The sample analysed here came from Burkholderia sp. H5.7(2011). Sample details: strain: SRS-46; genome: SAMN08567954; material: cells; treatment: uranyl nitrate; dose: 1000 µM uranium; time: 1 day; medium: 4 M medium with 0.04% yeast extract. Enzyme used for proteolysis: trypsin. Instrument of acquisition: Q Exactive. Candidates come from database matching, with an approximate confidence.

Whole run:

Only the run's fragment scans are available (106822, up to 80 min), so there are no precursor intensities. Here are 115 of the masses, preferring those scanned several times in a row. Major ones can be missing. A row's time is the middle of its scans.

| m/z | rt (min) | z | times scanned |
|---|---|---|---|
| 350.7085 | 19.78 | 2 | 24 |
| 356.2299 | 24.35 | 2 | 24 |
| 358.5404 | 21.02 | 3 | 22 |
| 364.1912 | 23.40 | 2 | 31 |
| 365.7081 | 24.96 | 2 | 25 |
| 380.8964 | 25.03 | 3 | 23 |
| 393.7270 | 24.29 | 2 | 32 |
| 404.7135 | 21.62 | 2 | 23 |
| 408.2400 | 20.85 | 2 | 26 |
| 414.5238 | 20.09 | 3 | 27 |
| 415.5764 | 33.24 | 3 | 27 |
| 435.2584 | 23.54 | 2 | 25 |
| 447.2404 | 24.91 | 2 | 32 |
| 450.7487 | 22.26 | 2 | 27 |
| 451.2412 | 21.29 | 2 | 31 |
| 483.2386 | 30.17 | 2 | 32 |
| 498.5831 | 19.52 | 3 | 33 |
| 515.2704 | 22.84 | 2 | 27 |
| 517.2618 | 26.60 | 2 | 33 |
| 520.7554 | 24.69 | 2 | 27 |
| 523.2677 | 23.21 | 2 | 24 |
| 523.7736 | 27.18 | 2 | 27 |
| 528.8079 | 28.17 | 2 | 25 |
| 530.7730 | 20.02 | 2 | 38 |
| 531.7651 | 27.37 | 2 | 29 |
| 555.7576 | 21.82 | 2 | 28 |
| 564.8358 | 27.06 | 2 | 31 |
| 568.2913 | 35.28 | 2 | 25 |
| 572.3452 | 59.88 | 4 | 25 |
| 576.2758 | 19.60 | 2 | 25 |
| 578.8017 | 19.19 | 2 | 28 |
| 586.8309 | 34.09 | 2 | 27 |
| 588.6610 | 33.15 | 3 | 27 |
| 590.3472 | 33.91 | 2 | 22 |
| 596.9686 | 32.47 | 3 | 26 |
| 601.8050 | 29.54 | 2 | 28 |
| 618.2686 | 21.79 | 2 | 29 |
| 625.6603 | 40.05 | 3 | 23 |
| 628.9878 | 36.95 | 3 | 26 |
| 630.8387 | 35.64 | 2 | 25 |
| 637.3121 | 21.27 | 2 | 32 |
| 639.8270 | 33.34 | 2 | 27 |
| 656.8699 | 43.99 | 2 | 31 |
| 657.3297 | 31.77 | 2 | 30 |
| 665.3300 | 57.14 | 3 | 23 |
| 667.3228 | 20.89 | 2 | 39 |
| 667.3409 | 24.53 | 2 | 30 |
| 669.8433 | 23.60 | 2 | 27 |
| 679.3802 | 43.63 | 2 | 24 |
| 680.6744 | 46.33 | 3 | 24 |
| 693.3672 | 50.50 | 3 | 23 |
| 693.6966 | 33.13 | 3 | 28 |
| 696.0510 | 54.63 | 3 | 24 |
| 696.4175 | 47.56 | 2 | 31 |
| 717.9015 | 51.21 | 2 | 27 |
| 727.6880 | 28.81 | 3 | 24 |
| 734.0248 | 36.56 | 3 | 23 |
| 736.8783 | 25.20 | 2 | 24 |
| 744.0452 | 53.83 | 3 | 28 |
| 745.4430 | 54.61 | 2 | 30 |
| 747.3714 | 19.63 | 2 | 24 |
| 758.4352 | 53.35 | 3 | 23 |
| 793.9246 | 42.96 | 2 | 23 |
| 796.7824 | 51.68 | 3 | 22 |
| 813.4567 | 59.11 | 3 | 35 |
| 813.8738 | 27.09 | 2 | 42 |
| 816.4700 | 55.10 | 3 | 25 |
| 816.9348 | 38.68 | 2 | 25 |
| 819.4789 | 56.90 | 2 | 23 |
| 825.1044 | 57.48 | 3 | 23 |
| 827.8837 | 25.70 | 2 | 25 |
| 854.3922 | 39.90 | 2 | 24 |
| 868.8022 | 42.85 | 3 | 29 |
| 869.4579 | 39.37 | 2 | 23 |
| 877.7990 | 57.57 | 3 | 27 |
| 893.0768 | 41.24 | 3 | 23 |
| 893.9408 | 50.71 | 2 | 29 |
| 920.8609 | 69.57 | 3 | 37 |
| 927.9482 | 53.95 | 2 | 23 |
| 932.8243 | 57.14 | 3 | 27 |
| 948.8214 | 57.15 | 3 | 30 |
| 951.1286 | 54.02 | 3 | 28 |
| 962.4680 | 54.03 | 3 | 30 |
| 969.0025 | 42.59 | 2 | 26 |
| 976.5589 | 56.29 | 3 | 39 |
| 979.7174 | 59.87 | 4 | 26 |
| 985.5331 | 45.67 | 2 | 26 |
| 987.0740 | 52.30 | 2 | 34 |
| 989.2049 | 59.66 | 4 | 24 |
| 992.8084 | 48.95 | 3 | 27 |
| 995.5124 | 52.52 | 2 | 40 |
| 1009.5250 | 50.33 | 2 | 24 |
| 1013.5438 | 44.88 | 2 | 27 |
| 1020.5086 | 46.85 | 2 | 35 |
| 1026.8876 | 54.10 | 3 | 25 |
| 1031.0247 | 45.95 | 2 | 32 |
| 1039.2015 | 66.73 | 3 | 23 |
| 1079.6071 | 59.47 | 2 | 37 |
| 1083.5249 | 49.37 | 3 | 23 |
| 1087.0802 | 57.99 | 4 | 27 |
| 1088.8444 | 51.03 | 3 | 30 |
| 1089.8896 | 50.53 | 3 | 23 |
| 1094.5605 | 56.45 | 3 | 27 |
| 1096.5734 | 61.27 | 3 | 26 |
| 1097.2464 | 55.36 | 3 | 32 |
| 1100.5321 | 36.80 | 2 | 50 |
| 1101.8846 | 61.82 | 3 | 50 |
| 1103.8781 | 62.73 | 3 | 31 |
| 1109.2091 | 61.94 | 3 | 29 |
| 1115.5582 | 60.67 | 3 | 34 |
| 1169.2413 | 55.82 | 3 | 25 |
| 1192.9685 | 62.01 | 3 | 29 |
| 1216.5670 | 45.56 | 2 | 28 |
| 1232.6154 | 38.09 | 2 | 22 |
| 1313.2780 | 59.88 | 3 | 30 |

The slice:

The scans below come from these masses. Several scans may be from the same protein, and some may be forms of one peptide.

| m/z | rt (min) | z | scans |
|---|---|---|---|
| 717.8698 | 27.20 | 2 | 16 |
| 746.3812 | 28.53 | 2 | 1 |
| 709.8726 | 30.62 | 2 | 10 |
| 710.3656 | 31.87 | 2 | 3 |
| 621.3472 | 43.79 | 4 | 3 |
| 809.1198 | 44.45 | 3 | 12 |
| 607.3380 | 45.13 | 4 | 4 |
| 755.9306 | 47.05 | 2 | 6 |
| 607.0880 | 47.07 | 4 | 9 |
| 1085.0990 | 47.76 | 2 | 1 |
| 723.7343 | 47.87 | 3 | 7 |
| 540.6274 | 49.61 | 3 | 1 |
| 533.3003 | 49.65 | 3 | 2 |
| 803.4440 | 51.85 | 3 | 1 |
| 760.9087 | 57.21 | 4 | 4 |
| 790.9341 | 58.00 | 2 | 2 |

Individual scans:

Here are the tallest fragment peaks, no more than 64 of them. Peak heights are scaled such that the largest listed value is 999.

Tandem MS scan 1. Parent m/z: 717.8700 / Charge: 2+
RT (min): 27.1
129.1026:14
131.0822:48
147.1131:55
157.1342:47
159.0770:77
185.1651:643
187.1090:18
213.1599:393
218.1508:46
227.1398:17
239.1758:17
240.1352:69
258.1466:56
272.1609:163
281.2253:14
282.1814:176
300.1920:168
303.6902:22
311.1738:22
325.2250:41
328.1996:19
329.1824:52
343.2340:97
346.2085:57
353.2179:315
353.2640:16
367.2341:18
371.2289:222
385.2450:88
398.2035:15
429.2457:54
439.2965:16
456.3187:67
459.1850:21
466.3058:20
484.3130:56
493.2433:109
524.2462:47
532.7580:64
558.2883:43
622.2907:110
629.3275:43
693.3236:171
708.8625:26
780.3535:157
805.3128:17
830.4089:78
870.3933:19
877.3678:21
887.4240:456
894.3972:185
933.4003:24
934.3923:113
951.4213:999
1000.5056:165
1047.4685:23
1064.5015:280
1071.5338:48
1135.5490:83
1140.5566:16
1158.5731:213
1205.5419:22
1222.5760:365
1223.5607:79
Ranking:
* LVSAIGNSAEM[+15.9949]QAK - 99%
Ion assignments: 129.1026 y1-H2O; 131.0822 int SA-CO; 147.1131 y1; 159.0770 int SA; 185.1651 a2; 187.1090 int VS; 213.1599 b2; 218.1508 y2; 240.1352 int VSA-H2O; 258.1466 int VSA; 272.1609 int SAI; 282.1814 b3-H2O; 300.1920 b3; 328.1996 y3-H2O; 329.1824 y3-NH3; 343.2340 a4; 346.2085 y3; 353.2179 b4-H2O; 371.2289 b4; 429.2457 y4-CH4SO; 456.3187 a5; 466.3058 b5-H2O; 484.3130 b5; 493.2433 y4; 524.2462 y10-NH3(2+); 532.7580 y10(2+); 558.2883 y5-CH4SO; 622.2907 y5; 629.3275 y6-CH4SO; 693.3236 y6; 708.8625 precursor-H2O(2+); 780.3535 y7; 877.3678 y8-NH3; 887.4240 y9-CH4SO; 894.3972 y8; 933.4003 y9-H2O; 934.3923 y9-NH3; 951.4213 y9; 1000.5056 y10-CH4SO; 1047.4685 y10-NH3; 1064.5015 y10; 1135.5490 y11; 1158.5731 y12-CH4SO; 1205.5419 y12-NH3; 1222.5760 y12

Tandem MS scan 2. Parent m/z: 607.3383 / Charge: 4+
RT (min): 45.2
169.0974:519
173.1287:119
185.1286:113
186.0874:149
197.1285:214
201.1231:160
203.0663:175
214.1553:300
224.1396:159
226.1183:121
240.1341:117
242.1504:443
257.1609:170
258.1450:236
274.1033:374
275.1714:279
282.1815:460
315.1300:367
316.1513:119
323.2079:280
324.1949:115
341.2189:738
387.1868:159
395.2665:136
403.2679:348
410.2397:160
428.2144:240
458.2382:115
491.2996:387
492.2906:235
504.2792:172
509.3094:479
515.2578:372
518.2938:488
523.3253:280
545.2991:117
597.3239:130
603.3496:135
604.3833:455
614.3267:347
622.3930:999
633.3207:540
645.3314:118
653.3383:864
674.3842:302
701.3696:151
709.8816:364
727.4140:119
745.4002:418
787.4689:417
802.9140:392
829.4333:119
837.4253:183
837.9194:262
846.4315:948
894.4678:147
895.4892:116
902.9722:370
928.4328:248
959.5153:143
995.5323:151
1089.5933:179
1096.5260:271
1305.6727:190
Ranking:
* QLVPAILSDALSENKTLN[+0.9840]DKQK - 90%
* QLVPAILSDALSEN[+0.9840]KTLNDKQK - 5%
Ion assignments for the leading candidate: 169.0974 int PA; 173.1287 int LS-CO; 185.1286 int AI; 197.1285 int VP; 201.1231 int LS; 203.0663 int SD; 214.1553 a2; 224.1396 b2-H2O; 242.1504 b2; 257.1609 y2-H2O; 258.1450 y2-NH3; 274.1033 int SDA; 275.1714 y2; 282.1815 int PAI; 316.1513 int LSD; 323.2079 b3-H2O; 324.1949 b3-NH3; 341.2189 b3; 387.1868 int LSDA; 395.2665 int PAIL; 403.2679 y3; 491.2996 b5-H2O; 509.3094 b5; 518.2938 y4; 545.2991 y9(2+); 597.3239 int PAILSD; 604.3833 b6-H2O; 622.3930 b6; 633.3207 y5; 653.3383 y11(2+); 701.3696 y12-NH3(2+); 709.8816 y12(2+); 745.4002 y13(2+); 802.9140 y14(2+); 837.4253 y15-H2O(2+); 837.9194 y15-NH3(2+); 846.4315 y15(2+); 894.4678 y16-NH3(2+); 902.9722 y16(2+); 959.5153 y17(2+); 1089.5933 y9; 1305.6727 y11

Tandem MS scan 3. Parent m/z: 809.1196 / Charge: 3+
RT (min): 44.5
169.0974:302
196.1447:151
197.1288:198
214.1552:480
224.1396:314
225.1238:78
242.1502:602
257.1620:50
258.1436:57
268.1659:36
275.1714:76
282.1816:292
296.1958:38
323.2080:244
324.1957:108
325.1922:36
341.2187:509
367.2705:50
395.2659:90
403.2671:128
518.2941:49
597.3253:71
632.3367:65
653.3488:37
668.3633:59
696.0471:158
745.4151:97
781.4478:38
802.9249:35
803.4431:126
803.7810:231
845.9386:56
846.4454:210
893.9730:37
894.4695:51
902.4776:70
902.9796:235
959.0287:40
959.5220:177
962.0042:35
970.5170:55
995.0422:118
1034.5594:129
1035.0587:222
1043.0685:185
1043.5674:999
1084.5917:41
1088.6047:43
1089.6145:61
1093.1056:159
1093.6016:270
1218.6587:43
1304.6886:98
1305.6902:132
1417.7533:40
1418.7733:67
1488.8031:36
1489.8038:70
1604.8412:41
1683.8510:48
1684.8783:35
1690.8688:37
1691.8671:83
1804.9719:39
Compared with scan 2, the neutral mass is about 0.99 Da lighter. Recurring here: scan 2's b2, b3, y2, y3 and y4. Shifted by that mass, divided by the ion's charge: scan 2's y5 to 632.3367, y9 to 1088.6047, y11 to 1304.6886, y15(2+) to 845.9386, y16(2+) to 902.4776.
Ranking:
* QLVPAILSDALSENKTLNDKQK - 99%
Ion assignments: 169.0974 int PA; 197.1288 int VP; 214.1552 a2; 224.1396 b2-H2O; 225.1238 b2-NH3; 242.1502 b2; 257.1620 y2-H2O; 258.1436 y2-NH3; 268.1659 int VPA; 275.1714 y2; 282.1816 int PAI; 323.2080 b3-H2O; 324.1957 b3-NH3; 341.2187 b3; 395.2659 int PAIL; 403.2671 y3; 518.2941 y4; 597.3253 int PAILSD; 632.3367 y5; 745.4151 y6; 803.4431 precursor-NH3(3+); 803.7810 precursor-NH3(3+) M+1; 845.9386 y15(2+); 893.9730 y16-NH3(2+); 894.4695 y16-NH3(2+) M+1; 902.4776 y16(2+); 959.0287 y17(2+); 1034.5594 y19-NH3(2+); 1035.0587 y19-NH3(2+) M+1; 1043.0685 y19(2+); 1088.6047 y9; 1304.6886 y11; 1305.6902 y11 M+1; 1417.7533 y12; 1488.8031 y13; 1690.8688 y15

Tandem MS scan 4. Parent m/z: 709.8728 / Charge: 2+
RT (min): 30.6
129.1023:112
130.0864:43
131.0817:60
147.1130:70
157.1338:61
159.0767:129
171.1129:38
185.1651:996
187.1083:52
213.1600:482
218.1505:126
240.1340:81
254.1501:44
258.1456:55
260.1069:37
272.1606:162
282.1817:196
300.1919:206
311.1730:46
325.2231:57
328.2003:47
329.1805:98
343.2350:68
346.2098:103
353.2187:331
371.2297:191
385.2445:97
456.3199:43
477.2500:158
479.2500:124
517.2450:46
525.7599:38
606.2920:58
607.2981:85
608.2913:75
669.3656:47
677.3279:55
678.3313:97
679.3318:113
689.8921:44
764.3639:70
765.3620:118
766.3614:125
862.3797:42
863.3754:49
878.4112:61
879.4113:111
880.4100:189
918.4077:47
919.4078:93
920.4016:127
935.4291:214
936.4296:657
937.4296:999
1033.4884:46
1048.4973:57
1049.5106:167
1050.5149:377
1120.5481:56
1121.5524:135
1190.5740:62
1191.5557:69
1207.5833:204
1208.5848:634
Relative to scan 1, the neutral mass is about 15.99 Da lighter. The peaks in common include scan 1's b2, b3, b4, y1, y2 and y3. Shifted by that mass: that scan's y4 to 477.2500, y5 to 606.2920, y6 to 677.3279, y7 to 764.3639, y8 to 878.4112.
Ranking:
* LVSAIGNSAEMQAK - 99%
Ion assignments: 129.1023 y1-H2O; 130.0864 y1-NH3; 147.1130 y1; 185.1651 a2; 213.1600 b2; 218.1505 y2; 240.1340 int VSA-H2O; 254.1501 int SAI-H2O; 258.1456 int VSA; 272.1606 int SAI; 282.1817 b3-H2O; 300.1919 b3; 328.2003 y3-H2O; 329.1805 y3-NH3; 343.2350 a4; 346.2098 y3; 353.2187 b4-H2O; 371.2297 b4; 477.2500 y4; 606.2920 y5; 677.3279 y6; 764.3639 y7; 878.4112 y8; 918.4077 y9-NH3; 935.4291 y9

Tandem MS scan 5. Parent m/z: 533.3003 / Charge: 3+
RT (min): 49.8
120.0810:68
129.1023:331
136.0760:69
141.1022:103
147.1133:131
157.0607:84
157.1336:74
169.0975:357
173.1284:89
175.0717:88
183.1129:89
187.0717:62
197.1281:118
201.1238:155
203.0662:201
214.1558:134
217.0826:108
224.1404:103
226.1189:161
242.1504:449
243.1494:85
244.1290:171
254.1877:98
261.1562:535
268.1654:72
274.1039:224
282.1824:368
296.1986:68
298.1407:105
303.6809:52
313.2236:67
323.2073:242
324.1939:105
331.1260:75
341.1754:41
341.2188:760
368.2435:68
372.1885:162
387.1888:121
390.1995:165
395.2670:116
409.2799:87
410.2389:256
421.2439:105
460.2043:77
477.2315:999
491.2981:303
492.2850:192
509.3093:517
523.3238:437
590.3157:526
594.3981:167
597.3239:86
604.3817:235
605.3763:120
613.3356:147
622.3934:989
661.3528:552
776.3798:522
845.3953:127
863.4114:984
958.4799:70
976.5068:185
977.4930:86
Against scan 3, this peptide measures about 827.46 Da lighter. Recurring here: scan 3's b2 and b3. Shifted by that mass: scan 3's y11 to 477.2315 (y4 here), y13 to 661.3528 (y6 here), y15 to 863.4114 (y8 here).
Ranking:
* QLVPAILSDALSENK - 99%
Ion assignments: 129.1023 y1-H2O; 141.1022 int PA-CO; 147.1133 y1; 169.0975 int PA; 173.1284 int LS-CO; 175.0717 int SD-CO; 183.1129 int LS-H2O; 187.0717 int DA; 197.1281 int VP; 201.1238 int LS; 203.0662 int SD; 214.1558 a2; 217.0826 int SE; 224.1404 b2-H2O; 242.1504 b2; 244.1290 y2-NH3; 261.1562 y2; 268.1654 int VPA; 274.1039 int SDA; 282.1824 int PAI; 313.2236 a3; 323.2073 b3-H2O; 324.1939 b3-NH3; 331.1260 int SEN; 341.2188 b3; 372.1885 y3-H2O; 387.1888 int LSDA; 390.1995 y3; 395.2670 int PAIL; 421.2439 b4-NH3; 460.2043 y4-NH3; 477.2315 y4; 491.2981 b5-H2O; 492.2850 b5-NH3; 509.3093 b5; 590.3157 y5; 594.3981 a6; 597.3239 int PAILSD; 604.3817 b6-H2O; 622.3934 b6; 661.3528 y6; 776.3798 y7; 845.3953 y8-H2O; 863.4114 y8; 958.4799 y9-H2O

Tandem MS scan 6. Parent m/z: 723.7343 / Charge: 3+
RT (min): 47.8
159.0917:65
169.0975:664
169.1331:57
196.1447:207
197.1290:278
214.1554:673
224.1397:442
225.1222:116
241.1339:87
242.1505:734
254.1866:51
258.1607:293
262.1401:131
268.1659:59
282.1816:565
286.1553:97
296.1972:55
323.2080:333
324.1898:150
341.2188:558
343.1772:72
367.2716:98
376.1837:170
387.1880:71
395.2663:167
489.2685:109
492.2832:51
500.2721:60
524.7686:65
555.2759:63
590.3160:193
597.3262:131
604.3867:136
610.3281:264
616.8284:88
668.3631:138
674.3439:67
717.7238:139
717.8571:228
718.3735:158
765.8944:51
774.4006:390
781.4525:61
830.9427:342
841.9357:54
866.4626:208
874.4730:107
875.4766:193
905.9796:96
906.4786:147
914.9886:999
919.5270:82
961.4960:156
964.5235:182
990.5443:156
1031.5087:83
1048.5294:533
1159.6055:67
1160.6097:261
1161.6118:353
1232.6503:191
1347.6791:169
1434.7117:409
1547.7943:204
Against scan 3, the neutral mass is about 256.16 Da lighter. Recurring here: scan 3's b2 and b3. Shifted by that mass: that scan's y4 to 262.1401 (y2 here), y5 to 376.1837 (y3 here), y6 to 489.2685 (y4 here), y11 to 1048.5294 (y9 here), y12 to 1161.6118 (y10 here).
Ranking:
* QLVPAILSDALSENKTLNDK - 99%
Ion assignments: 169.0975 int PA; 169.1331 int VP-CO; 197.1290 int VP; 214.1554 a2; 224.1397 b2-H2O; 225.1222 b2-NH3; 242.1505 b2; 262.1401 y2; 268.1659 int VPA; 282.1816 int PAI; 323.2080 b3-H2O; 324.1898 b3-NH3; 341.2188 b3; 376.1837 y3; 387.1880 int LSDA; 395.2663 int PAIL; 489.2685 y4; 492.2832 b5-NH3; 524.7686 y9(2+); 590.3160 y5; 597.3262 int PAILSD; 604.3867 b6-H2O; 610.3281 y17(3+); 616.8284 y11(2+); 674.3439 y12(2+); 717.7238 precursor-H2O(3+); 717.8571 y13(2+); 765.8944 y14-NH3(2+); 774.4006 y14(2+); 830.9427 y15(2+); 866.4626 y16(2+); 905.9796 y17-H2O(2+); 906.4786 y17-NH3(2+); 914.9886 y17(2+); 919.5270 b9-H2O; 961.4960 y8; 964.5235 y18(2+); 1031.5087 y9-NH3; 1048.5294 y9; 1161.6118 y10; 1232.6503 y11; 1347.6791 y12; 1434.7117 y13; 1547.7943 y14

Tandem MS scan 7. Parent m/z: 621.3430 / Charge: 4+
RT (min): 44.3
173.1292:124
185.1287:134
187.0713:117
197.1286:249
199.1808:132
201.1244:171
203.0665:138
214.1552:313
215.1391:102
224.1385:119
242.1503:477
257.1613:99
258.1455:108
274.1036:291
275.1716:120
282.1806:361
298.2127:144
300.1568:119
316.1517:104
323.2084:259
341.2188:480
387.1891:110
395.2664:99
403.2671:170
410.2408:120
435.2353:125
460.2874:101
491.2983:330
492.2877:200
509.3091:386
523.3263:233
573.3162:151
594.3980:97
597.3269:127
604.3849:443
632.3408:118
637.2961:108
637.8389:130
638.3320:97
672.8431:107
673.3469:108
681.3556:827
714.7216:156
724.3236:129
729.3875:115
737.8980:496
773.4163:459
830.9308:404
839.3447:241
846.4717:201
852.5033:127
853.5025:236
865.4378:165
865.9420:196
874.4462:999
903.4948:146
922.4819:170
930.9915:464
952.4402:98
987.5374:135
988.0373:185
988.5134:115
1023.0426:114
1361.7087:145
Ranking:
* QLVPAILSDALSENK[+57.0215]TLNDKQK - 40%
* QLVPAILSDALSE[+57.0215]NKTLNDKQK - 20%
* QLVPAILSDALSENKTLND[+57.0215]KQK - 10%
Ion assignments for the leading candidate: 173.1292 int LS-CO; 185.1287 int AI; 187.0713 int DA; 197.1286 int VP; 201.1244 int LS; 203.0665 int SD; 214.1552 a2; 215.1391 int TL; 224.1385 b2-H2O; 242.1503 b2; 257.1613 y2-H2O; 258.1455 y2-NH3; 274.1036 int SDA; 275.1716 y2; 282.1806 int PAI; 298.2127 int AIL; 300.1568 int DAL; 316.1517 int LSD; 323.2084 b3-H2O; 341.2188 b3; 387.1891 int LSDA; 395.2664 int PAIL; 403.2671 y3; 491.2983 b5-H2O; 492.2877 b5-NH3; 509.3091 b5; 573.3162 y9(2+); 597.3269 int PAILSD; 604.3849 b6-H2O; 632.3408 y5; 637.8389 y10(2+); 672.8431 y11-NH3(2+); 673.3469 y11-NH3(2+) M+1; 681.3556 y11(2+); 714.7216 y19(3+); 729.3875 y12-NH3(2+); 737.8980 y12(2+); 773.4163 y13(2+); 830.9308 y14(2+); 846.4717 y7; 865.4378 y15-H2O(2+); 865.9420 y15-H2O(2+) M+1; 874.4462 y15(2+); 922.4819 y16-NH3(2+); 930.9915 y16(2+); 987.5374 y17(2+); 988.0373 y17(2+) M+1; 1023.0426 y18(2+); 1361.7087 y11

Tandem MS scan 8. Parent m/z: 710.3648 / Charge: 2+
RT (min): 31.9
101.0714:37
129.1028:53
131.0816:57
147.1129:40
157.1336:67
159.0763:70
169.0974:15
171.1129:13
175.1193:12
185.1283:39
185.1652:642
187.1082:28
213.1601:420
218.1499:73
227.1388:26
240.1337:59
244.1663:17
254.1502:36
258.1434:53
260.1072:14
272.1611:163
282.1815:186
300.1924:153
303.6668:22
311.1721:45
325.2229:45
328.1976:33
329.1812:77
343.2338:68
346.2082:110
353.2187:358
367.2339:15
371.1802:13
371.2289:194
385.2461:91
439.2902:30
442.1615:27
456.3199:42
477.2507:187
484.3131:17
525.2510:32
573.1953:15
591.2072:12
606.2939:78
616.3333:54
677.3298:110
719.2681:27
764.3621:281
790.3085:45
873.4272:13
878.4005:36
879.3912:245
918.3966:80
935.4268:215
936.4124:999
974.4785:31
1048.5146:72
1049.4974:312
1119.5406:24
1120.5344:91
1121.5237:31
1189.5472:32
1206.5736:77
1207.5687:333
Compared with scan 4, the neutral mass is about 0.98 Da heavier. Recurring here: that scan's b4, y1, y2, y3, y4, y5, y6 and y7. Shifted by that mass: scan 4's y8 to 879.3912, y9 to 936.4124.
Ranking:
* LVSAIGN[+0.9840]SAEMQAK - 99%
Ion assignments: 101.0714 Imm-Q; 129.1028 y1-H2O; 131.0816 int SA-CO; 147.1129 y1; 157.1336 int AI-CO; 159.0763 int SA; 169.0974 int VS-H2O; 171.1129 int IG; 185.1283 int AI; 185.1652 a2; 187.1082 int VS; 213.1601 b2; 218.1499 y2; 240.1337 int VSA-H2O; 254.1502 int SAI-H2O; 258.1434 int VSA; 260.1072 int MQ; 272.1611 int SAI; 282.1815 b3-H2O; 300.1924 b3; 328.1976 y3-H2O; 329.1812 y3-NH3; 343.2338 a4; 346.2082 y3; 353.2187 b4-H2O; 371.2289 b4; 456.3199 a5; 477.2507 y4; 484.3131 b5; 525.2510 y10(2+); 606.2939 y5; 677.3298 y6; 764.3621 y7; 879.3912 y8; 918.3966 y9-H2O; 936.4124 y9; 1049.4974 y10; 1120.5344 y11; 1189.5472 y12-H2O; 1207.5687 y12

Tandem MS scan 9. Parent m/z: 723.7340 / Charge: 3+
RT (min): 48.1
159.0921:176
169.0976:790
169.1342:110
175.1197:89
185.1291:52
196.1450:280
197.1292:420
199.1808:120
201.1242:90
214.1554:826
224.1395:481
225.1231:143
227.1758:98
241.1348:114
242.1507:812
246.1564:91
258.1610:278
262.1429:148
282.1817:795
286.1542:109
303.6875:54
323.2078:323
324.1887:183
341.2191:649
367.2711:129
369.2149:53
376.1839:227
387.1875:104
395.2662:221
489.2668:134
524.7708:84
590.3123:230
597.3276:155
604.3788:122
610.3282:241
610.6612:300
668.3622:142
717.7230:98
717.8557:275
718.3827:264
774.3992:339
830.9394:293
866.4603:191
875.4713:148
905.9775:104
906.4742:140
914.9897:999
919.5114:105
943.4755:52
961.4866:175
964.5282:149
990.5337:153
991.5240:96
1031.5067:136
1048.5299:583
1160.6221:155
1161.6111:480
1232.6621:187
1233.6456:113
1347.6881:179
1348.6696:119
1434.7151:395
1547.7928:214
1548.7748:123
The same precursor as scan 6 and at about the same time. The peaks in common include that scan's y13(2+), y14, y14(2+), y15(2+), y16(2+), y17(2+), y17(3+) and y18(2+).
Ranking:
* QLVPAILSDALSENKTLNDK - 99%
Ion assignments: 169.0976 int PA; 169.1342 int VP-CO; 185.1291 int AI; 197.1292 int VP; 199.1808 int IL-CO; 201.1242 int LS; 214.1554 a2; 224.1395 b2-H2O; 225.1231 b2-NH3; 227.1758 int IL; 242.1507 b2; 262.1429 y2; 282.1817 int PAI; 323.2078 b3-H2O; 324.1887 b3-NH3; 341.2191 b3; 376.1839 y3; 387.1875 int LSDA; 395.2662 int PAIL; 489.2668 y4; 524.7708 y9(2+); 590.3123 y5; 597.3276 int PAILSD; 604.3788 b6-H2O; 610.3282 y17(3+); 610.6612 y17(3+) M+1; 717.7230 precursor-H2O(3+); 717.8557 y13(2+); 774.3992 y14(2+); 830.9394 y15(2+); 866.4603 y16(2+); 905.9775 y17-H2O(2+); 906.4742 y17-NH3(2+); 914.9897 y17(2+); 919.5114 b9-H2O; 943.4755 y8-H2O; 961.4866 y8; 964.5282 y18(2+); 1031.5067 y9-NH3; 1048.5299 y9; 1161.6111 y10; 1232.6621 y11; 1347.6881 y12; 1434.7151 y13; 1547.7928 y14

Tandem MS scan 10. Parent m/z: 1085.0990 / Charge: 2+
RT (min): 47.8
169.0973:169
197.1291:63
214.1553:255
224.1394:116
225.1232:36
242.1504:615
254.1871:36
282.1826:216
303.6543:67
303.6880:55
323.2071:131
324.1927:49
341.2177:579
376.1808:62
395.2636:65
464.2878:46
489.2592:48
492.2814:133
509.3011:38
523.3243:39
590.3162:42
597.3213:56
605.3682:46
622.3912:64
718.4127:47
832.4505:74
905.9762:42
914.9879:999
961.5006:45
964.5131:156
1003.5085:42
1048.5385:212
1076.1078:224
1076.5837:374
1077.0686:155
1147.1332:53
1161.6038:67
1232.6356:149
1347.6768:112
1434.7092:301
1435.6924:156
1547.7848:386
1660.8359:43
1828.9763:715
Same neutral mass as scan 6, in a different charge state and at about the same time. Recurring here: that scan's y9, y10, y11, y12, y13, y14, y17(2+) and y18(2+).
Ranking:
* QLVPAILSDALSENKTLNDK - 99%
Ion assignments: 169.0973 int PA; 197.1291 int VP; 214.1553 a2; 224.1394 b2-H2O; 225.1232 b2-NH3; 242.1504 b2; 282.1826 int PAI; 323.2071 b3-H2O; 324.1927 b3-NH3; 341.2177 b3; 376.1808 y3; 395.2636 int PAIL; 489.2592 y4; 492.2814 b5-NH3; 509.3011 b5; 590.3162 y5; 597.3213 int PAILSD; 605.3682 b6-NH3; 622.3912 b6; 718.4127 y6; 832.4505 y7; 905.9762 y17-H2O(2+); 914.9879 y17(2+); 961.5006 y8; 964.5131 y18(2+); 1003.5085 b19-NH3(2+); 1048.5385 y9; 1076.1078 precursor-H2O(2+); 1076.5837 precursor-NH3(2+); 1161.6038 y10; 1232.6356 y11; 1347.6768 y12; 1434.7092 y13; 1547.7848 y14; 1828.9763 y17

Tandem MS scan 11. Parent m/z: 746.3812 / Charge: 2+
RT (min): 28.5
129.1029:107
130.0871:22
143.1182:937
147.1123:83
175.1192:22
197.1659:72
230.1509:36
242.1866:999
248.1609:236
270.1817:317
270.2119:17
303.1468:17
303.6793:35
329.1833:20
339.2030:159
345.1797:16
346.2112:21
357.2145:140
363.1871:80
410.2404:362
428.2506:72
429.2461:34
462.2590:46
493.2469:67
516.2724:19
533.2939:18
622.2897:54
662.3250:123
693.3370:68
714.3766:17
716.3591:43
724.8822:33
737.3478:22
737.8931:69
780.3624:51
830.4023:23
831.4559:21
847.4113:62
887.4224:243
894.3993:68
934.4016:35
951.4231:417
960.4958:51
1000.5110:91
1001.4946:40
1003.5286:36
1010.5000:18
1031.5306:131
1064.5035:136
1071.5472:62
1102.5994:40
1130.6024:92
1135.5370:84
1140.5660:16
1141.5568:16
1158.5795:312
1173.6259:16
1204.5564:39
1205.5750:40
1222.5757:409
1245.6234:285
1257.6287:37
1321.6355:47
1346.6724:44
Against scan 1, the neutral mass is about 57.02 Da heavier. Shared peaks include scan 1's y5, y6, y7, y8, y9, y10, y11 and y12. Shifted by that mass: that scan's b2 to 270.1817, b3 to 357.2145, b4 to 428.2506.
Ranking:
* [+57.0215]-LVSAIGNSAEM[+15.9949]QAK - 80%
Ion assignments: 129.1029 y1-H2O; 130.0871 y1-NH3; 143.1182 a1; 147.1123 y1; 242.1866 a2; 270.1817 b2; 329.1833 y3-NH3; 339.2030 b3-H2O; 346.2112 y3; 357.2145 b3; 410.2404 b4-H2O; 428.2506 b4; 429.2461 y4-CH4SO; 493.2469 y4; 622.2897 y5; 693.3370 y6; 714.3766 precursor-CH4SO(2+); 716.3591 y7-CH4SO; 780.3624 y7; 830.4023 y8-CH4SO; 887.4224 y9-CH4SO; 894.3993 y8; 934.4016 y9-NH3; 951.4231 y9; 1000.5110 y10-CH4SO; 1064.5035 y10; 1071.5472 y11-CH4SO; 1135.5370 y11; 1158.5795 y12-CH4SO; 1204.5564 y12-H2O; 1222.5757 y12; 1321.6355 y13

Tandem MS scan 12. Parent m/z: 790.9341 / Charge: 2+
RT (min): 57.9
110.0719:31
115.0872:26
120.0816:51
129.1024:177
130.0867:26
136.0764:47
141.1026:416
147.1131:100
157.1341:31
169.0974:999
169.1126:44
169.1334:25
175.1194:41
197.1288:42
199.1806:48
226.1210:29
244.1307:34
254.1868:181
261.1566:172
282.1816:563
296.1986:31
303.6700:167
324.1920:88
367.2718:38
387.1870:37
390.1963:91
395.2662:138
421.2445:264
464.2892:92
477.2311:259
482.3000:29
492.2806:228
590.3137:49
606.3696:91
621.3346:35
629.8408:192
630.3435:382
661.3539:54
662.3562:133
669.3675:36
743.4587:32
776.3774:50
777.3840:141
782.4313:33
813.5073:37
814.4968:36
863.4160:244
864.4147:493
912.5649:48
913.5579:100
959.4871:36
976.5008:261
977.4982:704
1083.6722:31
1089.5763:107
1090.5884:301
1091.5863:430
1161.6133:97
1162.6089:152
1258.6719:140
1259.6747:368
Against scan 5, the neutral mass is about 17.03 Da lighter. Recurring here: scan 5's y1, y2, y3, y4, y5, y6, y7 and y8. Moved by the same mass: that scan's b3 to 324.1920, b5 to 492.2806.
Ranking:
* [-17.0265]-QLVPAILSDALSENK - 99%
Ion assignments: 129.1024 y1-H2O; 130.0867 y1-NH3; 147.1131 y1; 197.1288 a2; 244.1307 y2-NH3; 261.1566 y2; 282.1816 int PAI; 296.1986 a3; 324.1920 b3; 387.1870 int LSDA; 390.1963 y3; 395.2662 int PAIL; 421.2445 b4; 464.2892 a5; 477.2311 y4; 482.3000 int PAILS; 492.2806 b5; 590.3137 y5; 661.3539 y6; 776.3774 y7; 782.4313 precursor-NH3(2+); 863.4160 y8; 976.5008 y9; 1089.5763 y10

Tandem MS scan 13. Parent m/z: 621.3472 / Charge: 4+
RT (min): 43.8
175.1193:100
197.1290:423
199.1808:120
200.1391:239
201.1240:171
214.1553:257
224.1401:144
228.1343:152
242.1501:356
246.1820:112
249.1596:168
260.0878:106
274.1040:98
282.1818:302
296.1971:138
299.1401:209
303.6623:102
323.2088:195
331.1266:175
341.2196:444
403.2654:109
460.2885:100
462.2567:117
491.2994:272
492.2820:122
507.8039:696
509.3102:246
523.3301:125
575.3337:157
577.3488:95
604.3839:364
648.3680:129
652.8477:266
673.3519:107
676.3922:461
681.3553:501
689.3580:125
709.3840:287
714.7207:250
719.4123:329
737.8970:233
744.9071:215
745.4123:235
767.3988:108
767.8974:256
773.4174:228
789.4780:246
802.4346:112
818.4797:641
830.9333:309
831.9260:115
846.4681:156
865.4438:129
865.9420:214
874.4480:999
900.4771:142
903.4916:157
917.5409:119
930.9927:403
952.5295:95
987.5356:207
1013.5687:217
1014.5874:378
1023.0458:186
Ranking:
* QLVPAILSDALSENKTLND[+57.0215]KQK - 45%
* QLVPAILSDALSENKTLNDK[+57.0215]QK - 25%
Ion assignments for the leading candidate: 197.1290 int VP; 200.1391 int LN-CO; 201.1240 int LS; 214.1553 a2; 224.1401 b2-H2O; 228.1343 int LN; 242.1501 b2; 274.1040 int SDA; 282.1818 int PAI; 323.2088 b3-H2O; 331.1266 int SEN; 341.2196 b3; 403.2654 y3; 491.2994 b5-H2O; 492.2820 b5-NH3; 509.3102 b5; 604.3839 b6-H2O; 681.3553 y11(2+); 689.3580 y5; 714.7207 y19(3+); 737.8970 y12(2+); 773.4174 y13(2+); 802.4346 y6; 830.9333 y14(2+); 865.4438 y15-H2O(2+); 865.9420 y15-NH3(2+); 874.4480 y15(2+); 903.4916 y7; 930.9927 y16(2+); 987.5356 y17(2+); 1013.5687 y8-H2O; 1023.0458 y18(2+)

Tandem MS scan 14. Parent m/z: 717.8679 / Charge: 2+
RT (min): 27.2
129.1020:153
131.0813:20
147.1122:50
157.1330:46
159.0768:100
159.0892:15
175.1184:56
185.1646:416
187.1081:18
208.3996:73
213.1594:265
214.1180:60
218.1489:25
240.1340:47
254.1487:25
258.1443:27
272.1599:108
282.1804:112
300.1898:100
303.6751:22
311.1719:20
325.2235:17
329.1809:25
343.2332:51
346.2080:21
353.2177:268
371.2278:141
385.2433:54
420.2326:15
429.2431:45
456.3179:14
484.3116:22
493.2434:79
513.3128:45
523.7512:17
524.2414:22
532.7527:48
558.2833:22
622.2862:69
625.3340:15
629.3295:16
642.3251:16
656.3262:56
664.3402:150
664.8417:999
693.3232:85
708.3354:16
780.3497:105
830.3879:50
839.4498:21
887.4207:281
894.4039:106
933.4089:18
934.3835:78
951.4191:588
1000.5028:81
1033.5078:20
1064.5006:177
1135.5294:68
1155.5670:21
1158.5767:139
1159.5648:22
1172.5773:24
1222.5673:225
Same precursor as scan 1 and at about the same time. Shared peaks include scan 1's y6, y7, y8, y9, y10, y10(2+), y11 and y12.
Ranking:
* LVSAIGNSAEM[+15.9949]QAK - 99%
Ion assignments: 129.1020 y1-H2O; 131.0813 int SA-CO; 147.1122 y1; 159.0768 int SA; 185.1646 a2; 187.1081 int VS; 213.1594 b2; 218.1489 y2; 240.1340 int VSA-H2O; 254.1487 int SAI-H2O; 258.1443 int VSA; 272.1599 int SAI; 282.1804 b3-H2O; 300.1898 b3; 329.1809 y3-NH3; 343.2332 a4; 346.2080 y3; 353.2177 b4-H2O; 371.2278 b4; 429.2431 y4-CH4SO; 456.3179 a5; 484.3116 b5; 493.2434 y4; 523.7512 y10-H2O(2+); 524.2414 y10-NH3(2+); 532.7527 y10(2+); 558.2833 y5-CH4SO; 622.2862 y5; 693.3232 y6; 780.3497 y7; 887.4207 y9-CH4SO; 894.4039 y8; 933.4089 y9-H2O; 934.3835 y9-NH3; 951.4191 y9; 1000.5028 y10-CH4SO; 1064.5006 y10; 1135.5294 y11; 1158.5767 y12-CH4SO; 1222.5673 y12

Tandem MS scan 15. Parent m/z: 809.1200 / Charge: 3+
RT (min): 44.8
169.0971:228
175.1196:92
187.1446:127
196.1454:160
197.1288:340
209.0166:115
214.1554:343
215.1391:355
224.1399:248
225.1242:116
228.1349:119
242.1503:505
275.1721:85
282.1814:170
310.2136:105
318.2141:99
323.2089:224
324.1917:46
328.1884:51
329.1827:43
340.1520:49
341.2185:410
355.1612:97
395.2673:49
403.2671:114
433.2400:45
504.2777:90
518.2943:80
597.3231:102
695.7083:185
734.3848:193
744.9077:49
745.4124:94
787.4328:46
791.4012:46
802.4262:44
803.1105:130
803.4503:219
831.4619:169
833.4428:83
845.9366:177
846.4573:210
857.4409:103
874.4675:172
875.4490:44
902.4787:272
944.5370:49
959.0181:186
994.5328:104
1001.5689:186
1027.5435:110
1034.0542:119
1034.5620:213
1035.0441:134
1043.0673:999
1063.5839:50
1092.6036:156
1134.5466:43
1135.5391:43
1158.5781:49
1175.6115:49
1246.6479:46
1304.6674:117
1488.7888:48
The same precursor as scan 3 and at about the same time. Shared peaks include scan 3's y4, y6, y11, y13, y15(2+), y16(2+), y17(2+) and y19(2+).
Ranking:
* QLVPAILSDALSENKTLNDKQK - 99%
Ion assignments: 169.0971 int PA; 187.1446 int TL-CO; 197.1288 int VP; 214.1554 a2; 215.1391 int TL; 224.1399 b2-H2O; 225.1242 b2-NH3; 228.1349 int LN; 242.1503 b2; 275.1721 y2; 282.1814 int PAI; 310.2136 int LVP; 323.2089 b3-H2O; 324.1917 b3-NH3; 329.1827 int TLN; 341.2185 b3; 395.2673 int PAIL; 403.2671 y3; 518.2943 y4; 597.3231 int PAILSD; 695.7083 y19(3+); 744.9077 y13(2+); 745.4124 y6; 802.4262 y14(2+); 803.1105 precursor-H2O(3+); 803.4503 precursor-NH3(3+); 845.9366 y15(2+); 846.4573 y7; 902.4787 y16(2+); 959.0181 y17(2+); 994.5328 y18(2+); 1034.0542 y19-H2O(2+); 1034.5620 y19-NH3(2+); 1043.0673 y19(2+); 1092.6036 y20(2+); 1304.6674 y11; 1488.7888 y13

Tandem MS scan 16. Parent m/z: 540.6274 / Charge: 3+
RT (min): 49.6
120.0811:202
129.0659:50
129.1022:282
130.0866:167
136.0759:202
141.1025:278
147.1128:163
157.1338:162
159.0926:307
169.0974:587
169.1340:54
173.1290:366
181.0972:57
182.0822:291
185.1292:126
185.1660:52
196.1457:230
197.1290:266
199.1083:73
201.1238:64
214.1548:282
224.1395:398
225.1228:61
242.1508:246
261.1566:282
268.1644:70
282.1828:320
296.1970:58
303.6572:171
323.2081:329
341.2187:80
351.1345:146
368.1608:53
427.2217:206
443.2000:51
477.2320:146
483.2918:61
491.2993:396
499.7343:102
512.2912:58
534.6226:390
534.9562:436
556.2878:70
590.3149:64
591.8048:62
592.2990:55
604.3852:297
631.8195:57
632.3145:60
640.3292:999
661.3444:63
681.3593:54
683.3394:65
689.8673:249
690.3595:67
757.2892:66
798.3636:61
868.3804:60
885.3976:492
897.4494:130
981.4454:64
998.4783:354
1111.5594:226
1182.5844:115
Compared with scan 5, the neutral mass is about 21.98 Da heavier. Shared peaks include that scan's b2, b3, y1, y2, y4, y5 and y6. Moved by the same mass: that scan's y7 to 798.3636, y8 to 885.3976.
Ranking:
* QLVPAILSDALSENK plus a sodium ion in place of a proton (+21.982 Da), site not determined - 90%
Ion assignments: 129.1022 y1-H2O; 130.0866 y1-NH3; 141.1025 int PA-CO; 147.1128 y1; 157.1338 int AI-CO; 169.0974 int PA; 169.1340 int VP-CO; 173.1290 int LS-CO; 185.1292 int AI; 197.1290 int VP; 201.1238 int LS; 214.1548 a2; 224.1395 b2-H2O; 225.1228 b2-NH3; 242.1508 b2; 261.1566 y2; 268.1644 int VPA; 282.1828 int PAI; 323.2081 b3-H2O; 341.2187 b3; 427.2217 y12(3+); 443.2000 y8(2+); 477.2320 y4; 491.2993 b5-H2O; 499.7343 y9(2+); 534.6226 precursor-H2O(3+); 534.9562 precursor-NH3(3+); 556.2878 y10(2+); 590.3149 y5; 591.8048 y11(2+); 604.3852 b6-H2O; 631.8195 y12-NH3(2+); 640.3292 y12(2+); 661.3444 y6; 681.3593 y13-NH3(2+); 689.8673 y13(2+); 798.3636 y7; 868.3804 y8-NH3; 885.3976 y8; 981.4454 y9-NH3; 998.4783 y9; 1111.5594 y10; 1182.5844 y11

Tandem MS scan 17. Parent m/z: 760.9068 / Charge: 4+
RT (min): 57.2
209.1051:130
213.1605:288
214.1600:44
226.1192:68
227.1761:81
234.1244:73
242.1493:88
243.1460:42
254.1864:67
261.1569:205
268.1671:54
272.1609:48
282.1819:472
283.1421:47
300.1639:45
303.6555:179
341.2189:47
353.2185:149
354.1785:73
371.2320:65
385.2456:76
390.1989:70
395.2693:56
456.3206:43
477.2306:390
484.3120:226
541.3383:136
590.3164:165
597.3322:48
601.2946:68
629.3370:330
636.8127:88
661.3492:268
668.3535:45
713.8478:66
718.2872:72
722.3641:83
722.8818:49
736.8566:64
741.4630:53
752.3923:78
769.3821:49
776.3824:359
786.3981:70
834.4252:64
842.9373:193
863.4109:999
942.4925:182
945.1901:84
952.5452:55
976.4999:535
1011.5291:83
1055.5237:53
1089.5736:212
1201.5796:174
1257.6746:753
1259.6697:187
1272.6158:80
Relative to scan 5, this peptide measures about 1442.72 Da heavier. Shared peaks include that scan's y2, y3, y4, y5, y6, y7 and y8.
Ranking:
* LVSAIGNSAEMQAK[+43.0058]QLVPAILSDALSENK - 90%
Ion assignments: 213.1605 b2; 227.1761 int IL; 242.1493 int QL; 243.1460 y2-H2O; 261.1569 y2; 268.1671 int VPA; 272.1609 int SAI; 282.1819 b3-H2O; 341.2189 int QLV; 353.2185 b4-H2O; 371.2320 b4; 385.2456 int AILS; 390.1989 y3; 456.3206 a5; 477.2306 y4; 484.3120 b5; 541.3383 b6; 590.3164 y5; 629.3370 y12(2+); 661.3492 y6; 713.8478 b14-NH3(2+); 722.3641 b14(2+); 776.3824 y7; 786.3981 b15(2+); 834.4252 b16-NH3(2+); 842.9373 b16(2+); 863.4109 y8; 942.4925 b10; 976.4999 y9; 1055.5237 b11-H2O; 1089.5736 y10; 1201.5796 b12; 1257.6746 y12; 1272.6158 b13

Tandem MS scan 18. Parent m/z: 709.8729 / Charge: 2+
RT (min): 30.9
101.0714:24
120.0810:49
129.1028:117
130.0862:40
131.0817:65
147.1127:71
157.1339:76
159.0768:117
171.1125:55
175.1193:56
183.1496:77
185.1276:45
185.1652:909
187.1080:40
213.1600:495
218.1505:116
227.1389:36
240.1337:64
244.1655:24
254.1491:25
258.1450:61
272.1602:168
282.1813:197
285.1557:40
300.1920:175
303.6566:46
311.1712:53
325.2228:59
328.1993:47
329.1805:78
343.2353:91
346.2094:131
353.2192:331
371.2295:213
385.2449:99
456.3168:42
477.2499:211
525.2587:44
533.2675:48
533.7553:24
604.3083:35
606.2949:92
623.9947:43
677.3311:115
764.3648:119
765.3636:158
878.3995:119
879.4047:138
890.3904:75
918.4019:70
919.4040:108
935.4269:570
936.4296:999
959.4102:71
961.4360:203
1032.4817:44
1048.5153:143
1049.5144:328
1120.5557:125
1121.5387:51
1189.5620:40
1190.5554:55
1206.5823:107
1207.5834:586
Same precursor as scan 4 and at about the same time. Recurring here: that scan's y2, y3, y4, y5, y6, y7, y8 and y9.
Ranking:
* LVSAIGNSAEMQAK - 99%
Ion assignments: 101.0714 Imm-Q; 129.1028 y1-H2O; 130.0862 y1-NH3; 131.0817 int SA-CO; 147.1127 y1; 157.1339 int AI-CO; 159.0768 int SA; 171.1125 int IG; 185.1276 int AI; 185.1652 a2; 187.1080 int VS; 213.1600 b2; 218.1505 y2; 240.1337 int VSA-H2O; 254.1491 int SAI-H2O; 258.1450 int VSA; 272.1602 int SAI; 282.1813 b3-H2O; 285.1557 int IGN; 300.1920 b3; 328.1993 y3-H2O; 329.1805 y3-NH3; 343.2353 a4; 346.2094 y3; 353.2192 b4-H2O; 371.2295 b4; 477.2499 y4; 606.2949 y5; 677.3311 y6; 764.3648 y7; 878.3995 y8; 918.4019 y9-NH3; 935.4269 y9; 1048.5153 y10; 1189.5620 y12-NH3; 1190.5554 y12-NH3 M+1; 1206.5823 y12

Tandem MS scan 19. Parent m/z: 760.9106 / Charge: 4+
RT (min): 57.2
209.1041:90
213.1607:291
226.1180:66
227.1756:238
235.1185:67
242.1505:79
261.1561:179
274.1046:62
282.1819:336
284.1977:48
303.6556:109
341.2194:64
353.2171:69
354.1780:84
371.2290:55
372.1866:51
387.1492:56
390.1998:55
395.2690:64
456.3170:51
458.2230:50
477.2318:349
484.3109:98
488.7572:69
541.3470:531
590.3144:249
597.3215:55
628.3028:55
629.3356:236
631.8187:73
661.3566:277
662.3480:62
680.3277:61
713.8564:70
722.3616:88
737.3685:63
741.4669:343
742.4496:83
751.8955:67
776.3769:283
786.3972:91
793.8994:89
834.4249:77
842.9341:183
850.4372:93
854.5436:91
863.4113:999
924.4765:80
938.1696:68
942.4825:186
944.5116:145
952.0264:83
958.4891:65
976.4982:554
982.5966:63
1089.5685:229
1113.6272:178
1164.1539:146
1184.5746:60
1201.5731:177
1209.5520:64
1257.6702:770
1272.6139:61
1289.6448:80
The same precursor as scan 17 and at about the same time. Shared peaks include scan 17's y5, y6, y7, y8, y9, y10, y12 and y12(2+).
Ranking:
* LVSAIGNSAEMQAK[+43.0058]QLVPAILSDALSENK - 90%
Ion assignments: 213.1607 b2; 227.1756 int IL; 242.1505 int QL; 261.1561 y2; 274.1046 int SDA; 282.1819 b3-H2O; 341.2194 int QLV; 353.2171 b4-H2O; 371.2290 b4; 372.1866 y3-H2O; 390.1998 y3; 456.3170 a5; 477.2318 y4; 484.3109 b5; 488.7572 y9(2+); 590.3144 y5; 597.3215 int PAILSD; 629.3356 y12(2+); 661.3566 y6; 713.8564 b14-NH3(2+); 722.3616 b14(2+); 776.3769 y7; 786.3972 b15(2+); 834.4249 b16-NH3(2+); 842.9341 b16(2+); 863.4113 y8; 924.4765 b10-H2O; 942.4825 b10; 958.4891 y9-H2O; 976.4982 y9; 1089.5685 y10; 1184.5746 b12-NH3; 1201.5731 b12; 1257.6702 y12; 1272.6139 b13

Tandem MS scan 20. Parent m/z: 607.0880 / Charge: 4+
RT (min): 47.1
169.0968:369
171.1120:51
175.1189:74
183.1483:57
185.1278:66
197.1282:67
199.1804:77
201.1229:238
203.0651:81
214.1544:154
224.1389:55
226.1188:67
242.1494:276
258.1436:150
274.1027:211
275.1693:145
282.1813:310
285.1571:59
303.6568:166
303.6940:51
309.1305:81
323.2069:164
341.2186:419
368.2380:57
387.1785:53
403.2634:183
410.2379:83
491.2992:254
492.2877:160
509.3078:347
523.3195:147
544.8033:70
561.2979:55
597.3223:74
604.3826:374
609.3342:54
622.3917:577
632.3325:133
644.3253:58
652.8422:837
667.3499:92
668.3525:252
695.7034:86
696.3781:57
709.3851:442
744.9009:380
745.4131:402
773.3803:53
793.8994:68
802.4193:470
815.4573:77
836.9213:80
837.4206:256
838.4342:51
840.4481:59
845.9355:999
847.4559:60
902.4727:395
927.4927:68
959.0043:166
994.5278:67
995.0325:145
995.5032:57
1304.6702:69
Same neutral mass as scan 3, at another charge, but 3 min later. The peaks in common include scan 3's b3, y2, y3, y5, y6, y11, y15(2+) and y16(2+).
Ranking:
* QLVPAILSDALSENKTLNDKQK - 99%
Ion assignments: 169.0968 int PA; 185.1278 int AI; 197.1282 int VP; 201.1229 int LS; 203.0651 int SD; 214.1544 a2; 224.1389 b2-H2O; 242.1494 b2; 258.1436 y2-NH3; 274.1027 int SDA; 275.1693 y2; 282.1813 int PAI; 323.2069 b3-H2O; 341.2186 b3; 403.2634 y3; 491.2992 b5-H2O; 492.2877 b5-NH3; 509.3078 b5; 544.8033 y9(2+); 597.3223 int PAILSD; 604.3826 b6-H2O; 609.3342 y10(2+); 622.3917 b6; 632.3325 y5; 644.3253 y11-NH3(2+); 652.8422 y11(2+); 695.7034 y19(3+); 709.3851 y12(2+); 744.9009 y13(2+); 745.4131 y6; 793.8994 y14-NH3(2+); 802.4193 y14(2+); 836.9213 y15-H2O(2+); 837.4206 y15-NH3(2+); 845.9355 y15(2+); 902.4727 y16(2+); 959.0043 y17(2+); 994.5278 y18(2+); 995.0325 y18(2+) M+1; 1304.6702 y11

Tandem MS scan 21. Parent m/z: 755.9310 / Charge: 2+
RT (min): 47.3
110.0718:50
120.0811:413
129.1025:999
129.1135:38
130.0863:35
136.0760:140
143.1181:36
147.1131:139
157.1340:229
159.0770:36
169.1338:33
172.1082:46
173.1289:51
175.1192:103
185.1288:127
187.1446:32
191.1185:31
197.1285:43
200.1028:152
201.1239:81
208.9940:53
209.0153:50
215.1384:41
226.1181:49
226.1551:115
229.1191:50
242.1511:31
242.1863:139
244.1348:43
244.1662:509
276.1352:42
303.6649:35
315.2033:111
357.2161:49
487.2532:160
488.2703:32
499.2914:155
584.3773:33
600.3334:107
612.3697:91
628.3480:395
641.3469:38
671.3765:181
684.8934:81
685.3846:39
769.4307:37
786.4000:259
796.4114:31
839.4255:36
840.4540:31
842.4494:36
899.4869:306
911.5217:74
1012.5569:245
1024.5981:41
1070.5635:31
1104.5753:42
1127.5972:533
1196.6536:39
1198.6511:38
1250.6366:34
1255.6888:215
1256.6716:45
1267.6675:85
Ranking:
* AAIKDLLDAID[+57.0215]APK - 90%
Ion assignments: 129.1025 y1-H2O; 130.0863 y1-NH3; 147.1131 y1; 157.1340 int AI-CO; 185.1288 int AI; 201.1239 int DL-CO; 226.1551 y2-H2O; 229.1191 int DL; 242.1863 int IK; 244.1662 y2; 315.2033 y3; 357.2161 int IKD; 487.2532 y4; 499.2914 b5; 584.3773 a6; 600.3334 y5; 612.3697 b6; 628.3480 y11(2+); 671.3765 y6; 684.8934 y12(2+); 786.4000 y7; 899.4869 y8; 911.5217 b9; 1012.5569 y9; 1024.5981 b10; 1127.5972 y10; 1196.6536 b11; 1255.6888 y11

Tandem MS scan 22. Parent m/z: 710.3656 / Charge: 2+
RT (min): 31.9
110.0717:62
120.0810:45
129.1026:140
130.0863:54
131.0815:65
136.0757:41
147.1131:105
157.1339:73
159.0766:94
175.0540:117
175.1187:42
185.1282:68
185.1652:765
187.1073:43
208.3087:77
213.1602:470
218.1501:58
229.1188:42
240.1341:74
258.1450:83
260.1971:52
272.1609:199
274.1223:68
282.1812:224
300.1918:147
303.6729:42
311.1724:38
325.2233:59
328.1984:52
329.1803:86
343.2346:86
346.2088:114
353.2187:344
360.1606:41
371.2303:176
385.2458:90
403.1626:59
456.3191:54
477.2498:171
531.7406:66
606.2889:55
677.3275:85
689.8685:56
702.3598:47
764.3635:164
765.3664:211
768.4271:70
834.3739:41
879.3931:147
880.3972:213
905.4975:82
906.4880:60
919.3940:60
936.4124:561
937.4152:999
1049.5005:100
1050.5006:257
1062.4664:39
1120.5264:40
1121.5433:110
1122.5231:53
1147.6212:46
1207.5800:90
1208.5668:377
Same precursor as scan 8 and at about the same time. The peaks in common include scan 8's y4, y5, y6, y7, y8, y9, y10 and y11.
Ranking:
* LVSAIGN[+0.9840]SAEMQAK - 99%
Ion assignments: 129.1026 y1-H2O; 130.0863 y1-NH3; 131.0815 int SA-CO; 147.1131 y1; 157.1339 int AI-CO; 159.0766 int SA; 185.1282 int AI; 185.1652 a2; 187.1073 int VS; 213.1602 b2; 218.1501 y2; 240.1341 int VSA-H2O; 258.1450 int VSA; 272.1609 int SAI; 282.1812 b3-H2O; 300.1918 b3; 328.1984 y3-H2O; 329.1803 y3-NH3; 343.2346 a4; 346.2088 y3; 353.2187 b4-H2O; 371.2303 b4; 477.2498 y4; 606.2889 y5; 677.3275 y6; 764.3635 y7; 879.3931 y8; 919.3940 y9-NH3; 936.4124 y9; 1049.5005 y10; 1120.5264 y11

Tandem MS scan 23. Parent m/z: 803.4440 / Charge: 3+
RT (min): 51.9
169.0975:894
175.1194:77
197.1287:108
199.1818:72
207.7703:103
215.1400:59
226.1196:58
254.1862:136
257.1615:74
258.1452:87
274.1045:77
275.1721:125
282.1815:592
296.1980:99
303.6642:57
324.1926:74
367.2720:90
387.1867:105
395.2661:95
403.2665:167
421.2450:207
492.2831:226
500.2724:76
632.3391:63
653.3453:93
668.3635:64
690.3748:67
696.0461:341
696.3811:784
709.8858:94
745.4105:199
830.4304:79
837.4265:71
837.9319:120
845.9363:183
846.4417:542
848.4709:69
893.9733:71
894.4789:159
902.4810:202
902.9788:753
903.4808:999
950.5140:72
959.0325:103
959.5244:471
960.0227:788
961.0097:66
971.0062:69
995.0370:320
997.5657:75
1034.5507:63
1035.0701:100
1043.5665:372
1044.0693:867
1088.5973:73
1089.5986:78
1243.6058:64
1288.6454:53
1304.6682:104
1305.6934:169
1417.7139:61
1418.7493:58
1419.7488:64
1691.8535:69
Relative to scan 20, the neutral mass is about 17.01 Da lighter. The peaks in common include that scan's y2, y3, y5, y11, y15(2+) and y16(2+). Shifted by that mass: that scan's b5 to 492.2831.
Ranking:
* [-17.0265]-QLVPAILSDALSENKTLNDKQK - 99%
Ion assignments: 197.1287 a2; 257.1615 y2-H2O; 258.1452 y2-NH3; 274.1045 int SDA; 275.1721 y2; 282.1815 int PAI; 296.1980 a3; 324.1926 b3; 387.1867 int LSDA; 395.2661 int PAIL; 403.2665 y3; 421.2450 b4; 492.2831 b5; 632.3391 y5; 837.4265 y15-NH3(2+); 837.9319 y15-NH3(2+) M+1; 845.9363 y15(2+); 893.9733 y16-NH3(2+); 902.4810 y16(2+); 903.4808 b9-NH3; 950.5140 y17-NH3(2+); 959.0325 y17(2+); 1034.5507 y19-NH3(2+); 1088.5973 y9; 1089.5986 y9 M+1; 1304.6682 y11; 1417.7139 b14-NH3

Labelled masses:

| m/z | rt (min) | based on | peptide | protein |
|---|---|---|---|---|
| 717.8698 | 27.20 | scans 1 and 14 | LVSAIGNSAEM[+15.9949]QAK | DUF2059 domain-containing protein (A0A105WKY5) |
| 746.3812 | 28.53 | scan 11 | [+57.0215]-LVSAIGNSAEM[+15.9949]QAK (uncertain) | DUF2059 domain-containing protein (A0A105WKY5), if the peptide is right |
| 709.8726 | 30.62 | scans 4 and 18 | LVSAIGNSAEMQAK | DUF2059 domain-containing protein (A0A105WKY5) |
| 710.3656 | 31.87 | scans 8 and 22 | LVSAIGN[+0.9840]SAEMQAK | DUF2059 domain-containing protein (A0A105WKY5) |
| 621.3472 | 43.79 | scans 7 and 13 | QLVPAILSDALSENKTLND[+57.0215]KQK (only a guess) | DUF2059 domain-containing protein (A0A105WKY5), if the peptide is right |
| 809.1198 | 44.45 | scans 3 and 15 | QLVPAILSDALSENKTLNDKQK | DUF2059 domain-containing protein (A0A105WKY5) |
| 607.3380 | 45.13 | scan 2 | QLVPAILSDALSENKTLN[+0.9840]DKQK (site uncertain) | DUF2059 domain-containing protein (A0A105WKY5) |
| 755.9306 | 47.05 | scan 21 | AAIKDLLDAID[+57.0215]APK | DUF2059 domain-containing protein (A0A105WKY5) |
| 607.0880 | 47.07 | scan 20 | QLVPAILSDALSENKTLNDKQK | DUF2059 domain-containing protein (A0A105WKY5) |
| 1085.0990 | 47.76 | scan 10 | QLVPAILSDALSENKTLNDK | DUF2059 domain-containing protein (A0A105WKY5) |
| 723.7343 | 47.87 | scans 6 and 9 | QLVPAILSDALSENKTLNDK | DUF2059 domain-containing protein (A0A105WKY5) |
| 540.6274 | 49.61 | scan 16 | QLVPAILSDALSENK with a sodium ion in place of a proton (+21.982 Da) (unlocalised) | DUF2059 domain-containing protein (A0A105WKY5) |
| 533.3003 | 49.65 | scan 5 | QLVPAILSDALSENK | DUF2059 domain-containing protein (A0A105WKY5) |
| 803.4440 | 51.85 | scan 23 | [-17.0265]-QLVPAILSDALSENKTLNDKQK | DUF2059 domain-containing protein (A0A105WKY5) |
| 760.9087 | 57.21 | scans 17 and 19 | LVSAIGNSAEMQAK[+43.0058]QLVPAILSDALSENK | DUF2059 domain-containing protein (A0A105WKY5) |
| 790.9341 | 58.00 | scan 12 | [-17.0265]-QLVPAILSDALSENK | DUF2059 domain-containing protein (A0A105WKY5) |

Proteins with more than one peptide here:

- Scans 1, 2, 3, 4, 5, 6, 8, 9, 10, 12, 14, 15, 16, 17, 18, 19, 20, 21, 22 and 23: 6 peptides of DUF2059 domain-containing protein (C5615_20735, A0A105WKY5, Burkholderia cepacia). These scans cover residues 44-93 of its 199 residues. Scans 7, 11 and 13 may belong here too.